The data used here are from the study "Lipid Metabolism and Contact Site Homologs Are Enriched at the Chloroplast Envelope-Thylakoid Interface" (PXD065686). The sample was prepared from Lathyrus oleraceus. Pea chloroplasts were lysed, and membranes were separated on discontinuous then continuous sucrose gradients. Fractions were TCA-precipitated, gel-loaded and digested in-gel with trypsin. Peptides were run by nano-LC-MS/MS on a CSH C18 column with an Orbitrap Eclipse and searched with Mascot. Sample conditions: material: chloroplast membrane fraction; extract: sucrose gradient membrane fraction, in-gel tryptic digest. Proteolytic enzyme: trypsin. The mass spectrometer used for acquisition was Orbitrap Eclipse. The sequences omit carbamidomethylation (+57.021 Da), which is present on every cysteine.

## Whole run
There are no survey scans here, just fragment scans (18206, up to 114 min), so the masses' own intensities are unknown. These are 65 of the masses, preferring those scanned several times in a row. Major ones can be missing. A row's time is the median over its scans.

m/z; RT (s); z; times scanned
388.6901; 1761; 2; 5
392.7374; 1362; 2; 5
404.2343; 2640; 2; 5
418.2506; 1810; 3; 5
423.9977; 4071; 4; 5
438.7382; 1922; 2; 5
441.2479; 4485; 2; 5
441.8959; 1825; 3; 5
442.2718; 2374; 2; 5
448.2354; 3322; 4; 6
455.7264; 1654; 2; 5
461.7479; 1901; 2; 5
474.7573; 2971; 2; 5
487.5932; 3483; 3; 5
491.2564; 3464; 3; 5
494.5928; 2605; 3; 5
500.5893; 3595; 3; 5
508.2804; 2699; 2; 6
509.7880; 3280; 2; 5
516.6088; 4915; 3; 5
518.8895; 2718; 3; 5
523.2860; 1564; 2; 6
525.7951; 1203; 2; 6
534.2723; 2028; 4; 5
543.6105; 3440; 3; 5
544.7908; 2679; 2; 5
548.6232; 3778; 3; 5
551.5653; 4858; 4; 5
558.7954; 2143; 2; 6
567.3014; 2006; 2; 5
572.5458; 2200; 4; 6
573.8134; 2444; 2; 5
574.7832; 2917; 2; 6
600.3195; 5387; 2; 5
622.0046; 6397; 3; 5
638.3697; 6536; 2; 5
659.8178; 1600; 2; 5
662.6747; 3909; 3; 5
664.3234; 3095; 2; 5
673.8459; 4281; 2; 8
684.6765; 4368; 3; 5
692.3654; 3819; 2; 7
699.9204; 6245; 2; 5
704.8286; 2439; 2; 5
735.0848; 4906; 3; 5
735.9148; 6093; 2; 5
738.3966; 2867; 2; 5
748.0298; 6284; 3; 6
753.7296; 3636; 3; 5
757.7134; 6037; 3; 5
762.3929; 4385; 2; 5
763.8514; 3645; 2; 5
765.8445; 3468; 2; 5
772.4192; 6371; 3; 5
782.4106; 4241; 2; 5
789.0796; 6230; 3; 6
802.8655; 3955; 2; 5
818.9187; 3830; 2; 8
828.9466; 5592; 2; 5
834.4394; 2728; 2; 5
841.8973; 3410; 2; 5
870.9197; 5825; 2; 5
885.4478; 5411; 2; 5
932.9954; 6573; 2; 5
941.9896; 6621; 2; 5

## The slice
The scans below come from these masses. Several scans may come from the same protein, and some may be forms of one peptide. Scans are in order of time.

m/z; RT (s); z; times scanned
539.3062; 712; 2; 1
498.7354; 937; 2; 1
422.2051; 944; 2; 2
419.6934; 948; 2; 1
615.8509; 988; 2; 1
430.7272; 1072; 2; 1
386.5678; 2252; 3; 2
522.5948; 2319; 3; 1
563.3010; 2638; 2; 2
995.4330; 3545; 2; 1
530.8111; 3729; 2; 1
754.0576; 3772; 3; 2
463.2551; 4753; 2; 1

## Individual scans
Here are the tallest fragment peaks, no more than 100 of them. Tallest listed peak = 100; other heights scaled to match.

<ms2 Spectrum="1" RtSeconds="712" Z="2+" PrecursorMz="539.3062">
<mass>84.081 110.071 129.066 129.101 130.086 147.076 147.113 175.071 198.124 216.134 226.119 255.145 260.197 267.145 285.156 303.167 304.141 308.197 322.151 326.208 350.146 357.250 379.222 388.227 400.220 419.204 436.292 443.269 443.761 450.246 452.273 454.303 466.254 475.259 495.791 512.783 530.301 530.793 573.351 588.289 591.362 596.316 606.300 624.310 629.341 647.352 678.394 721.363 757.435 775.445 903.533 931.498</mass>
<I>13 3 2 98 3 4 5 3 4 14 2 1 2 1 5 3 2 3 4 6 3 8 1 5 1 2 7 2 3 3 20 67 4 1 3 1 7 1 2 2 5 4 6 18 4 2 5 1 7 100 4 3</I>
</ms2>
Fragment annotation: 84.081 (imm(K-NH3)); 110.071 (imm(H)); 129.101 (y1-H2O); 130.086 (y1-NH3); 147.076 (a2); 147.113 (y1); 175.071 (b2); 198.124 (int SK-H2O); 216.134 (int SK); 260.197 (y2); 285.156 (b3-H2O); 303.167 (b3); 304.141 (int PSH-H2O); 308.197 (int PPL); 322.151 (int PSH); 357.250 (y3); 379.222 (y7-H2O(2+)); 388.227 (y7(2+)); 400.220 (b4); 419.204 (int PSHP); 436.292 (y4-H2O); 443.269 (y8-H2O(2+)); 443.761 (y8-NH3(2+)); 450.246 (int KPSH); 452.273 (y8(2+)); 454.303 (y4); 466.254 (b9(2+)); 495.791 (y9(2+)); 530.301 (p-H2O(2+)); 530.793 (p-NH3(2+)); 591.362 (y5); 596.316 (a6); 606.300 (b6-H2O); 624.310 (b6); 629.341 (int PSHPPL); 678.394 (y6); 721.363 (b7); 757.435 (y7-H2O); 775.445 (y7); 903.533 (y8); 931.498 (b9)
Best candidate: SSKPSHPPLK
Chance of being right: 99%
Source protein: Biotin carboxyl carrier protein of acetyl-CoA carboxylase (KIW84_033407, A0A9D5AZX0)

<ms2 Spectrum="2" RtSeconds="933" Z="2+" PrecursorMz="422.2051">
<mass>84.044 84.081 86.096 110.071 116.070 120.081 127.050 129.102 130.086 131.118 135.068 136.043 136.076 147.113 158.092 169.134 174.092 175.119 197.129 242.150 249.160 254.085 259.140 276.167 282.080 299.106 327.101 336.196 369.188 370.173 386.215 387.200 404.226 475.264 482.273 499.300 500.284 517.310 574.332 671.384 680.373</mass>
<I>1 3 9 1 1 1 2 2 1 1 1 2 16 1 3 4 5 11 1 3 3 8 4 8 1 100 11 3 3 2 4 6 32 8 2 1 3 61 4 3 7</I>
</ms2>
Fragment annotation: no ion series assigned
Best candidate: not identified

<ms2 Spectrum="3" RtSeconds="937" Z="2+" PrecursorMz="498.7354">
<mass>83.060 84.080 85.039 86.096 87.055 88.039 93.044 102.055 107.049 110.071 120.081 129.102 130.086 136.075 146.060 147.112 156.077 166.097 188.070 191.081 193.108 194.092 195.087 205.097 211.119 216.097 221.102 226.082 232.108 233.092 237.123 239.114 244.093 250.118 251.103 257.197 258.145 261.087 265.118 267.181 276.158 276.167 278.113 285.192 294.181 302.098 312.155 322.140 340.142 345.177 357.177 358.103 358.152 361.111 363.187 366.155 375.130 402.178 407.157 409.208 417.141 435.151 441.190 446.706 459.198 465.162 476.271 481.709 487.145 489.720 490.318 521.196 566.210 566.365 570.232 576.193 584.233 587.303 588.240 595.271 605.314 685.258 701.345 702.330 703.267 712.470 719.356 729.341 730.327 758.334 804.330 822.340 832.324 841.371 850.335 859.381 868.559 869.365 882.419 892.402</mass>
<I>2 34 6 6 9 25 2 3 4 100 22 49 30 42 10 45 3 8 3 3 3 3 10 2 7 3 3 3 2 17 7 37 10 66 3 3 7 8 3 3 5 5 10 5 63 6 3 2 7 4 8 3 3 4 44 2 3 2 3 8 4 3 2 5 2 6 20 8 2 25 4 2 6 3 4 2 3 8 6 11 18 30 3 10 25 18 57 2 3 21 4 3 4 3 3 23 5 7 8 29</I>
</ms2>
Fragment annotation: 84.080 (imm(K-NH3)); 86.096 (imm(L/I)); 87.055 (a1); 102.055 (imm(E)); 129.102 (y1-H2O); 130.086 (y1-NH3); 136.075 (imm(Y)); 147.112 (y1); 250.118 (a2); 258.145 (y2-H2O); 261.087 (b2-NH3); 276.158 (y2); 278.113 (b2); 345.177 (y3-H2O); 357.177 (int NEI); 363.187 (y3); 375.130 (b3-NH3); 407.157 (int YNE); 476.271 (y4); 521.196 (b4); 587.303 (y5-H2O); 605.314 (y5); 701.345 (y6-H2O); 702.330 (y6-NH3); 719.356 (y6); 882.419 (y7)
Best candidate: NYNEISEK
Chance of being right: 99%
Source protein: Inactive ATP-dependent zinc metalloprotease FTSHI 5 (KIW84_063900, A0A9D4WB26)
Likely interfering peptide: HTYGEDFK/2 at m/z 498.73, with 239.114 (b2); 294.181 (y2); 402.178 (b3); 409.208 (y3); 459.198 (b4); 588.240 (b5); 595.271 (y5); 703.267 (b6); 758.334 (y6); 850.335 (b7); 859.381 (y7)

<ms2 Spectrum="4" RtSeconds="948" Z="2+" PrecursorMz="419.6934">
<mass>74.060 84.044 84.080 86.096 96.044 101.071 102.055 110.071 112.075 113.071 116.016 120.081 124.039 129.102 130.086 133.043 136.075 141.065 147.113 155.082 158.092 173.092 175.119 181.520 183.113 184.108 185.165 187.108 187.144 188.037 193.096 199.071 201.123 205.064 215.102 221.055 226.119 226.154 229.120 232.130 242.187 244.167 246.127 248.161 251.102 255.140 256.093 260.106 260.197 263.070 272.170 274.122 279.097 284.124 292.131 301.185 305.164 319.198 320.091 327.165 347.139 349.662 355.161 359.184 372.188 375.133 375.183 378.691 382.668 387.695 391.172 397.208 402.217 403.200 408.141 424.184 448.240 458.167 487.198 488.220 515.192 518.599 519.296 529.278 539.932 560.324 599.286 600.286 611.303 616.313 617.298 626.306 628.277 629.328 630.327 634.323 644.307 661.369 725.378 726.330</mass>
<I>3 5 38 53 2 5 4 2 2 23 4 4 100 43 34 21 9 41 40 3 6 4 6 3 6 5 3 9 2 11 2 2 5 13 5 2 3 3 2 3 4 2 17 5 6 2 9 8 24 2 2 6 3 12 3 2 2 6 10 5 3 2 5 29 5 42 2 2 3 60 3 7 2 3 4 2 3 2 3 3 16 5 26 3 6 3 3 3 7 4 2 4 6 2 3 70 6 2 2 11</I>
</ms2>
Fragment annotation: 84.080 (imm(K-NH3)); 86.096 (imm(L/I)); 129.102 (y1-H2O); 130.086 (y1-NH3); 133.043 (imm(C(cam))); 141.065 (b2-CH4SO); 147.113 (y1); 205.064 (b2); 242.187 (y2-H2O); 256.093 (b3-CH4SO); 260.197 (y2); 320.091 (b3); 355.161 (b4-CH4SO); 375.133 (int DVC); 382.668 (y6-NH3(2+)); 387.695 (p-CH4SO(2+)); 402.217 (y3-H2O); 403.200 (y3-NH3); 488.220 (int DVCI); 515.192 (b5-CH4SO); 519.296 (y4); 616.313 (y5-H2O); 617.298 (y5-NH3); 628.277 (b6-CH4SO); 634.323 (y5)
Best candidate: GM(ox)DVCIK
Chance of being right: 95%
Source protein: Large ribosomal subunit protein uL5c (KIW84_033537, A0A9D4XXV9)

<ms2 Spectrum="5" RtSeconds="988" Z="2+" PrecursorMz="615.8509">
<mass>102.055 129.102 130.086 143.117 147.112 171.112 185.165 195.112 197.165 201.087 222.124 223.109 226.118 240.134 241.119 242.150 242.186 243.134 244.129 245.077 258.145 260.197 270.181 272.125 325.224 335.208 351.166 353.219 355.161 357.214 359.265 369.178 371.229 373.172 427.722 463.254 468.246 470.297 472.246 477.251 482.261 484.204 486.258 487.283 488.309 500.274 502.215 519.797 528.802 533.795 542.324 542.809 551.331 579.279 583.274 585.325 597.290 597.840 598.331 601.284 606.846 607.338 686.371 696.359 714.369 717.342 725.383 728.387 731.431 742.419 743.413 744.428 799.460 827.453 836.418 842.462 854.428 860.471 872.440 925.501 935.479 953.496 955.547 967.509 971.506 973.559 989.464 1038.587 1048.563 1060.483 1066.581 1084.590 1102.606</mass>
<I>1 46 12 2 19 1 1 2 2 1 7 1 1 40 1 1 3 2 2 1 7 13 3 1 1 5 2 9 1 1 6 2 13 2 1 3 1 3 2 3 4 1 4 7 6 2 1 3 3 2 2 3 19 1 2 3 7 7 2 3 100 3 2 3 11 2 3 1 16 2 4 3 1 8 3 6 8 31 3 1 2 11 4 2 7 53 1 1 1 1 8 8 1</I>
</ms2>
Fragment annotation: 102.055 (a1); 129.102 (y1-H2O); 130.086 (y1-NH3); 147.112 (y1); 240.134 (b2-H2O); 241.119 (b2-NH3); 242.186 (y2-H2O); 243.134 (int LE); 244.129 (int DK); 245.077 (int ED); 258.145 (b2); 260.197 (y2); 353.219 (b3-H2O); 355.161 (int EDK-H2O); 357.214 (y6-H2O(2+)); 359.265 (y3); 371.229 (b3); 373.172 (int EDK); 427.722 (b7-H2O(2+)); 470.297 (y4-H2O); 477.251 (b8-H2O(2+)); 482.261 (b4-H2O); 486.258 (b8(2+)); 487.283 (y8(2+)); 488.309 (y4); 500.274 (b4); 502.215 (int EDKE); 533.795 (b9-H2O(2+)); 542.324 (y9-H2O(2+)); 551.331 (y9(2+)); 597.290 (b5-H2O); 606.846 (p-H2O(2+)); 607.338 (p-NH3(2+)); 725.383 (b6-H2O); 731.431 (y6); 842.462 (y7-H2O); 854.428 (b7-H2O); 860.471 (y7); 872.440 (b7); 953.496 (b8-H2O); 955.547 (y8-H2O); 971.506 (b8); 973.559 (y8); 1066.581 (b9-H2O); 1084.590 (b9)
Best candidate: EKLEDKEVLK
Chance of being right: 99%
Source protein: 30S ribosomal protein S31, chloroplastic (KIW84_076719, A0A9D4VYL0)

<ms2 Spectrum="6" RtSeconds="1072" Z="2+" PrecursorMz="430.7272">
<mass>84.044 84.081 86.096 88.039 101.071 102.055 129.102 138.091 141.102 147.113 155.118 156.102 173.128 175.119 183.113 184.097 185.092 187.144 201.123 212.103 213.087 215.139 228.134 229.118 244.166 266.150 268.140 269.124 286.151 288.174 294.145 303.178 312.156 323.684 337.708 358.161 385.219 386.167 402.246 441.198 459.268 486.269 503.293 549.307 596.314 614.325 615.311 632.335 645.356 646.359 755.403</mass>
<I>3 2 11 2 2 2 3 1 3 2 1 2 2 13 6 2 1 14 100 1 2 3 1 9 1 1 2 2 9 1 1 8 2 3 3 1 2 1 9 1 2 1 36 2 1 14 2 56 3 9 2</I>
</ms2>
Fragment annotation: 84.044 (imm(E-H2O)); 86.096 (imm(L/I)); 88.039 (a1); 101.071 (imm(Q)); 102.055 (imm(E)); 175.119 (y1); 201.123 (a2); 228.134 (int VQ); 229.118 (b2); 286.151 (y2-NH3); 303.178 (y2); 358.161 (b3); 385.219 (y3-NH3); 402.246 (y3); 441.198 (b4-H2O); 486.269 (y4-NH3); 503.293 (y4); 614.325 (y5-H2O); 615.311 (y5-NH3); 632.335 (y5)
Best candidate: DLETVQR
Chance of being right: 99%
Source protein: Inactive ATP-dependent zinc metalloprotease FTSHI 5 (KIW84_063900, A0A9D4WB26)

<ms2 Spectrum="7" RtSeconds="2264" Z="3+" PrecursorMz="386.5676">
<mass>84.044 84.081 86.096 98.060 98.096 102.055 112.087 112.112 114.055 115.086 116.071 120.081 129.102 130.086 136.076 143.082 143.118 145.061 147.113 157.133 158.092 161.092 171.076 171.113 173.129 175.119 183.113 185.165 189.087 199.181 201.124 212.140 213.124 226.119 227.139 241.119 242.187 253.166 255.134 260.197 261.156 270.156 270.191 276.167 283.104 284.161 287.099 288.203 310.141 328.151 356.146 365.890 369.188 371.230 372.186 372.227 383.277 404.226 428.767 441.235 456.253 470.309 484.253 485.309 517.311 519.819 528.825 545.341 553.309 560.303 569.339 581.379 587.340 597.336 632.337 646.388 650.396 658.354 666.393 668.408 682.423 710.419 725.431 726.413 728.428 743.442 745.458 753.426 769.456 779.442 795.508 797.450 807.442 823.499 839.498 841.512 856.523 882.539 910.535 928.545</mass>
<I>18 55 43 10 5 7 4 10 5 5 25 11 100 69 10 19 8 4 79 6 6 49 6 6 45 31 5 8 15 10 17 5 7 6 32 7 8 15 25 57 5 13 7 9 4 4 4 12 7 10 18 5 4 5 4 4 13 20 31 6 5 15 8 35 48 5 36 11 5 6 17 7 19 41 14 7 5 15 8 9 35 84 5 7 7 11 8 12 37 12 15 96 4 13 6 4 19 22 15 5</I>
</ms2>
Fragment annotation: 84.044 (imm(E-H2O)); 84.081 (imm(K-NH3)); 86.096 (imm(L/I)); 102.055 (imm(E)); 112.087 (imm(R-NH3)); 129.102 (y1-H2O); 130.086 (y1-NH3); 147.113 (y1); 161.092 (a2); 171.076 (b2-H2O); 189.087 (b2); 242.187 (y2-H2O); 260.197 (y2); 284.161 (b3-H2O); 310.141 (int PTE-H2O); 328.151 (int PTE); 371.230 (y3-H2O); 372.227 (y6(2+)); 383.277 (int LLR); 428.767 (y7(2+)); 441.235 (int PTEL); 470.309 (int SLLR); 484.253 (int RPTE); 485.309 (y8(2+)); 519.819 (y9-H2O(2+)); 528.825 (y9(2+)); 587.340 (y5); 650.396 (b6-H2O); 668.408 (b6); 725.431 (y6-H2O); 726.413 (y6-NH3); 743.442 (y6); 769.456 (b7); 839.498 (y7-NH3); 856.523 (y7)
Best candidate: TSLLRPTELK
Chance of being right: 99%
Source protein: Inactive ATP-dependent zinc metalloprotease FTSHI 5 (KIW84_063900, A0A9D4WB26)

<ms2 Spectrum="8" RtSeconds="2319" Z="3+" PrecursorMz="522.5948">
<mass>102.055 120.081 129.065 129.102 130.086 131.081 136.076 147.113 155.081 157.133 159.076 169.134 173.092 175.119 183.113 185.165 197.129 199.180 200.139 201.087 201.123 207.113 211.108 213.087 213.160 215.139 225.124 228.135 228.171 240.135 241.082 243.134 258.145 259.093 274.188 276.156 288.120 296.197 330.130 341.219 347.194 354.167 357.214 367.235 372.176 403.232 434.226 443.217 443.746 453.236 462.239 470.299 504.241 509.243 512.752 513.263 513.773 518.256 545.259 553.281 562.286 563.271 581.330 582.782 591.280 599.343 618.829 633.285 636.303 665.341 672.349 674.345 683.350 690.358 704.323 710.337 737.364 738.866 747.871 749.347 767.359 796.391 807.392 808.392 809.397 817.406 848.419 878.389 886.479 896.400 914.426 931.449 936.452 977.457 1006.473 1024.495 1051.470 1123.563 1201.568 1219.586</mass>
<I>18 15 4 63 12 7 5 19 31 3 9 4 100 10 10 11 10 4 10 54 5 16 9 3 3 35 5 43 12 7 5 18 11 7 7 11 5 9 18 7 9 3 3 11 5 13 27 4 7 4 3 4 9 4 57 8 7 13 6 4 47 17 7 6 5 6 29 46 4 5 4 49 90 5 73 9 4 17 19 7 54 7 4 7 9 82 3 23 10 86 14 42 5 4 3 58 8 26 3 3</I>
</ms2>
Fragment annotation: 102.055 (imm(E)); 120.081 (imm(F)); 129.102 (y1-H2O); 130.086 (y1-NH3); 131.081 (int SA-CO); 147.113 (y1); 159.076 (int SA); 173.092 (a2); 185.165 (int IV-CO); 201.087 (b2); 213.160 (int IV); 215.139 (int EI-CO); 225.124 (int EI-H2O); 228.171 (int VK); 241.082 (int EE-H2O); 243.134 (int EI); 258.145 (y2-H2O); 259.093 (int EE); 276.156 (y2); 288.120 (int ESA); 330.130 (b3); 347.194 (y3); 354.167 (int EEI-H2O); 357.214 (int VKE); 372.176 (int EEI); 434.226 (y4); 443.217 (b4); 462.239 (int KEGF); 470.299 (int EIVK); 504.241 (y9-NH3(2+)); 512.752 (y9(2+)); 545.259 (y5-H2O); 553.281 (y10-H2O(2+)); 562.286 (y10(2+)); 563.271 (y5); 618.829 (y11(2+)); 674.345 (y12-H2O(2+)); 683.350 (y12(2+)); 710.337 (y6); 738.866 (y13-H2O(2+)); 747.871 (y13(2+)); 749.347 (y7-H2O); 767.359 (y7); 878.389 (y8-H2O); 896.400 (y8); 1024.495 (y9); 1123.563 (y10); 1201.568 (b11-H2O); 1219.586 (b11)
Best candidate: AEEIVKEGFESAEK
Chance of being right: 99%
Source protein: Synechocystis YCF37 (KIW84_024807, A0A9D5BD31)
Likely interfering peptide: INLADDEVR/2 at m/z 522.77, with 175.119 (y1); 228.135 (b2); 274.188 (y2); 341.219 (b3); 403.232 (y3); 518.256 (y4); 633.285 (y5); 704.323 (y6); 817.406 (y7); 931.449 (y8)

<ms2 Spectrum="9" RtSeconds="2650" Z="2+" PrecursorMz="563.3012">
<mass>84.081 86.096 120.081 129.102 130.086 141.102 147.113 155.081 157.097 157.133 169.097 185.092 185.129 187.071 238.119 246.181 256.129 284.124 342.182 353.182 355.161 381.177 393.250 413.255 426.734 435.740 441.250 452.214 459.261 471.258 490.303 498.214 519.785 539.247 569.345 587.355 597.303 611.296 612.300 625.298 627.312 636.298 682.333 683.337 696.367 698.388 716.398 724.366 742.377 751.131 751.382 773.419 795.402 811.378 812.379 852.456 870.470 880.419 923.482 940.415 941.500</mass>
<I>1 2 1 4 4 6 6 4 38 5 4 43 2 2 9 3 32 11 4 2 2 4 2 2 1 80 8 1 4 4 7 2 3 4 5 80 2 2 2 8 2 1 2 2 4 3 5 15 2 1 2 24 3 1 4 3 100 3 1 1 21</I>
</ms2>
Fragment annotation: 84.081 (imm(K-NH3)); 120.081 (imm(F)); 129.102 (y1-H2O); 130.086 (y1-NH3); 141.102 (int PA-CO); 147.113 (y1); 155.081 (int PG); 157.097 (a2); 169.097 (int PA); 185.092 (b2); 187.071 (int GE); 238.119 (b3-H2O); 246.181 (y2); 256.129 (b3); 284.124 (int PGE); 342.182 (int PPF); 353.182 (b4); 355.161 (int APGE); 381.177 (int PGEP); 393.250 (y3); 426.734 (y8-H2O(2+)); 435.740 (y8(2+)); 441.250 (int PPFV); 452.214 (int PAPGE); 471.258 (y9(2+)); 490.303 (y4); 519.785 (y10(2+)); 539.247 (b6); 587.355 (y5); 625.298 (int PGEPPF); 636.298 (b7); 698.388 (y6-H2O); 716.398 (y6); 773.419 (y7); 852.456 (y8-H2O); 870.470 (y8); 880.419 (b9)
Best candidate: SPAPGEPPFVK
Chance of being right: 99%
Source protein: Biotin carboxyl carrier protein of acetyl-CoA carboxylase (KIW84_033407, A0A9D5AZX0)
Likely interfering peptide: ALEEAICYR/2 at m/z 562.77, with 185.129 (b2); 498.214 (y3); 611.296 (y4); 682.333 (y5); 811.378 (y6); 940.415 (y7)

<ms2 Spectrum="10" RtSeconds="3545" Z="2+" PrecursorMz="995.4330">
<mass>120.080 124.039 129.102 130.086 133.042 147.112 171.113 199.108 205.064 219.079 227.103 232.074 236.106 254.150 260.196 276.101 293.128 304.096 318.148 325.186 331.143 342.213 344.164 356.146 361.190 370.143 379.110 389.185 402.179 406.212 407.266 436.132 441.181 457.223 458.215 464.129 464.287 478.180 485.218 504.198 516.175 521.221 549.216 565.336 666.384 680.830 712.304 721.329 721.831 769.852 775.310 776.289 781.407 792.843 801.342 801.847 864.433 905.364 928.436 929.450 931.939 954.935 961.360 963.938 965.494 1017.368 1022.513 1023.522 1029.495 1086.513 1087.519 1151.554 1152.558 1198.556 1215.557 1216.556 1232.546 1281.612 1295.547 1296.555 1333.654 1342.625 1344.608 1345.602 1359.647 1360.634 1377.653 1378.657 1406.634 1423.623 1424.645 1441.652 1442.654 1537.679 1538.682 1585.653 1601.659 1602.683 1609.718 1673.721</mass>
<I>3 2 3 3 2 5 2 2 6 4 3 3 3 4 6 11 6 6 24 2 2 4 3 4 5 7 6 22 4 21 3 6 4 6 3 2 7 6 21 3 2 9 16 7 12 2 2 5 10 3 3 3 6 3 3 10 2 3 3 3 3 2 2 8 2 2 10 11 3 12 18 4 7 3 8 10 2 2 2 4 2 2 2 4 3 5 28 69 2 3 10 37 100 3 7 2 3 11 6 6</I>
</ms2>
Fragment annotation: 120.080 (imm(F)); 129.102 (y1-H2O); 130.086 (y1-NH3); 133.042 (imm(C(cam))); 147.112 (y1); 171.113 (b2); 254.150 (b3-CH4SO); 260.196 (y2); 276.101 (int GM(ox)A); 318.148 (b3); 325.186 (b4-CH4SO); 356.146 (int PEE); 361.190 (a4); 379.110 (int M(ox)AC); 389.185 (b4); 407.266 (y3); 436.132 (int GM(ox)AC); 464.287 (y4); 485.218 (b5-CH4SO); 516.175 (int CPEE); 521.221 (a5); 549.216 (b5); 565.336 (y5); 666.384 (y6); 721.329 (y13(2+)); 775.310 (b7); 781.407 (y7); 801.342 (y14(2+)); 928.436 (y8); 965.494 (y9-CH4SO); 1022.513 (y10-CH4SO); 1023.522 (y10-CH4SO iso1); 1029.495 (y9); 1086.513 (y10); 1151.554 (y11-CH4SO); 1215.557 (y11); 1216.556 (y11 iso1); 1344.608 (y12); 1377.653 (y13-CH4SO); 1423.623 (y13-H2O); 1441.652 (y13); 1537.679 (y14-CH4SO)
Best candidate: LGM(ox)ACPEEGTM(ox)DTTGFLK
Chance of being right: 99%
Source protein: Inactive ATP-dependent zinc metalloprotease FTSHI 5 (KIW84_063900, A0A9D4WB26)

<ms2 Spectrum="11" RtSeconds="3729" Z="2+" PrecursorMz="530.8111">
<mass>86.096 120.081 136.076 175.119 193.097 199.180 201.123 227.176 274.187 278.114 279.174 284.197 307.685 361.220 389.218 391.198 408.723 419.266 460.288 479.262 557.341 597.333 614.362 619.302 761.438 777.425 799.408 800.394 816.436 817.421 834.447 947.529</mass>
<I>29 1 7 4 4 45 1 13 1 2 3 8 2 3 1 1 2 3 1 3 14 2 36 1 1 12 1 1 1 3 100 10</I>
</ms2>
Fragment annotation: 86.096 (imm(L/I)); 136.076 (imm(Y)); 175.119 (y1); 199.180 (a2); 227.176 (b2); 274.187 (y2); 278.114 (int GYG); 279.174 (y5(2+)); 284.197 (b3); 307.685 (y6(2+)); 361.220 (y3); 389.218 (y7(2+)); 391.198 (int LGYG); 408.723 (y8-H2O(2+)); 460.288 (y4); 557.341 (y5); 597.333 (y6-NH3); 614.362 (y6); 777.425 (y7); 816.436 (y8-H2O); 817.421 (y8-NH3); 834.447 (y8); 947.529 (y9)
Best candidate: LLGYGPVSVR
Chance of being right: 99%
Source protein: Inactive ATP-dependent zinc metalloprotease FTSHI 5 (KIW84_063900, A0A9D4WB26)

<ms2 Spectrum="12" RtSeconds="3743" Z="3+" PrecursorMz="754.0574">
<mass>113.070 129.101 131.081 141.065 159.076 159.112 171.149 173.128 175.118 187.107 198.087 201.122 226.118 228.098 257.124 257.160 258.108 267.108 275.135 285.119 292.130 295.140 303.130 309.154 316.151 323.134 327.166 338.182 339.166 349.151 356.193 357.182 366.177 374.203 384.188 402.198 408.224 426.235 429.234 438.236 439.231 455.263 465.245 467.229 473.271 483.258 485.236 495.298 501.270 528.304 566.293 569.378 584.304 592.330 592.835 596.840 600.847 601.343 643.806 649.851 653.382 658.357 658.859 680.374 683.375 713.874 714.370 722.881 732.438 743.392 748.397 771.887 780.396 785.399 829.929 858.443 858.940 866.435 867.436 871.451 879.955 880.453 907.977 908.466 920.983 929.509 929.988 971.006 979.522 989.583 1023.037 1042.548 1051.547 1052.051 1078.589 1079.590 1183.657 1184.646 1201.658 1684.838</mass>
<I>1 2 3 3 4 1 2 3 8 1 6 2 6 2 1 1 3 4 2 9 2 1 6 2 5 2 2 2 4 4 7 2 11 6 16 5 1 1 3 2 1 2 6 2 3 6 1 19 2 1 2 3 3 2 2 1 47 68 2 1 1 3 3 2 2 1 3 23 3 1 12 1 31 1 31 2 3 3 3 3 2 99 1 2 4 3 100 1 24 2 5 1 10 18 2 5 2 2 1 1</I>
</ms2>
Fragment annotation: no ion series assigned
Best candidate: none found

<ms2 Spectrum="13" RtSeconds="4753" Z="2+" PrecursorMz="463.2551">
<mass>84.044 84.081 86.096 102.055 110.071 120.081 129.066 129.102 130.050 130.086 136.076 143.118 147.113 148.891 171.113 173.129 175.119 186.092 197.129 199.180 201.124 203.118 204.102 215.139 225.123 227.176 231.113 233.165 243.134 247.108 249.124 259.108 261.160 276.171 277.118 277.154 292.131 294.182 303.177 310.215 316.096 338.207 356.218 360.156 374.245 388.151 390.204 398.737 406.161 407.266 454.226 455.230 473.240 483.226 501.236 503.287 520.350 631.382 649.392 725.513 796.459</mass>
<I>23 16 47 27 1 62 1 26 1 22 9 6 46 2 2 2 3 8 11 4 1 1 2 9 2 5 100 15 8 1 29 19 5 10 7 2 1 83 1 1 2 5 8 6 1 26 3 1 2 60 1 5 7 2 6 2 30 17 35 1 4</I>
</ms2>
Fragment annotation: 84.044 (imm(E-H2O)); 84.081 (imm(K-NH3)); 86.096 (imm(L/I)); 102.055 (a1); 120.081 (imm(F)); 129.102 (y1-H2O); 130.086 (y1-NH3); 147.113 (y1); 199.180 (int IL-CO); 215.139 (int EI-CO); 225.123 (int EI-H2O); 227.176 (int IL); 233.165 (int LF-CO); 243.134 (int EI); 249.124 (a2); 259.108 (b2-H2O); 261.160 (int LF); 276.171 (y2-H2O); 277.118 (b2); 277.154 (y2-NH3); 294.182 (y2); 338.207 (int EIL-H2O); 356.218 (int EIL); 374.245 (int ILF); 388.151 (b3-H2O); 390.204 (int FEI); 398.737 (y6(2+)); 406.161 (b3); 407.266 (y3); 501.236 (b4-H2O); 503.287 (int FEIL); 520.350 (y4); 631.382 (y5-H2O); 649.392 (y5); 796.459 (y6)
Best candidate: EFEILFK
Chance of being right: 99%
Source protein: Inactive ATP-dependent zinc metalloprotease FTSHI 5 (KIW84_063900, A0A9D4WB26)

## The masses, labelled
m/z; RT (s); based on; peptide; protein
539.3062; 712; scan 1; SSKPSHPPLK; Biotin carboxyl carrier protein of acetyl-CoA carboxylase (A0A9D5AZX0)
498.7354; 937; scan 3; NYNEISEK; Inactive ATP-dependent zinc metalloprotease FTSHI 5 (A0A9D4WB26)
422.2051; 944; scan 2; not assigned; -
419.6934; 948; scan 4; GM(ox)DVCIK; Large ribosomal subunit protein uL5c (A0A9D4XXV9)
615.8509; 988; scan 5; EKLEDKEVLK; 30S ribosomal protein S31, chloroplastic (A0A9D4VYL0)
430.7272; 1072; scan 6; DLETVQR; Inactive ATP-dependent zinc metalloprotease FTSHI 5 (A0A9D4WB26)
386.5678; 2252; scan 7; TSLLRPTELK; Inactive ATP-dependent zinc metalloprotease FTSHI 5 (A0A9D4WB26)
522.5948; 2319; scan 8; AEEIVKEGFESAEK; Synechocystis YCF37 (A0A9D5BD31)
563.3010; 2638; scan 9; SPAPGEPPFVK; Biotin carboxyl carrier protein of acetyl-CoA carboxylase (A0A9D5AZX0)
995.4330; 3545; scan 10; LGM(ox)ACPEEGTM(ox)DTTGFLK; Inactive ATP-dependent zinc metalloprotease FTSHI 5 (A0A9D4WB26)
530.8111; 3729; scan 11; LLGYGPVSVR; Inactive ATP-dependent zinc metalloprotease FTSHI 5 (A0A9D4WB26)
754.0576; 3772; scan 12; not assigned; -
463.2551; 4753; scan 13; EFEILFK; Inactive ATP-dependent zinc metalloprotease FTSHI 5 (A0A9D4WB26)

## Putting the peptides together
- Scans 1 and 9: 2 peptides of Biotin carboxyl carrier protein of acetyl-CoA carboxylase (KIW84_033407, A0A9D5AZX0). These scans cover residues 190-199 and 209-219 of its 273 residues.
- Scans 3, 6, 7, 10, 11 and 13: 6 peptides of Inactive ATP-dependent zinc metalloprotease FTSHI 5 (KIW84_063900, A0A9D4WB26). These scans cover residues 242-249, 314-320, 458-464, 562-579, 628-637 and 893-902 of its 1222 residues.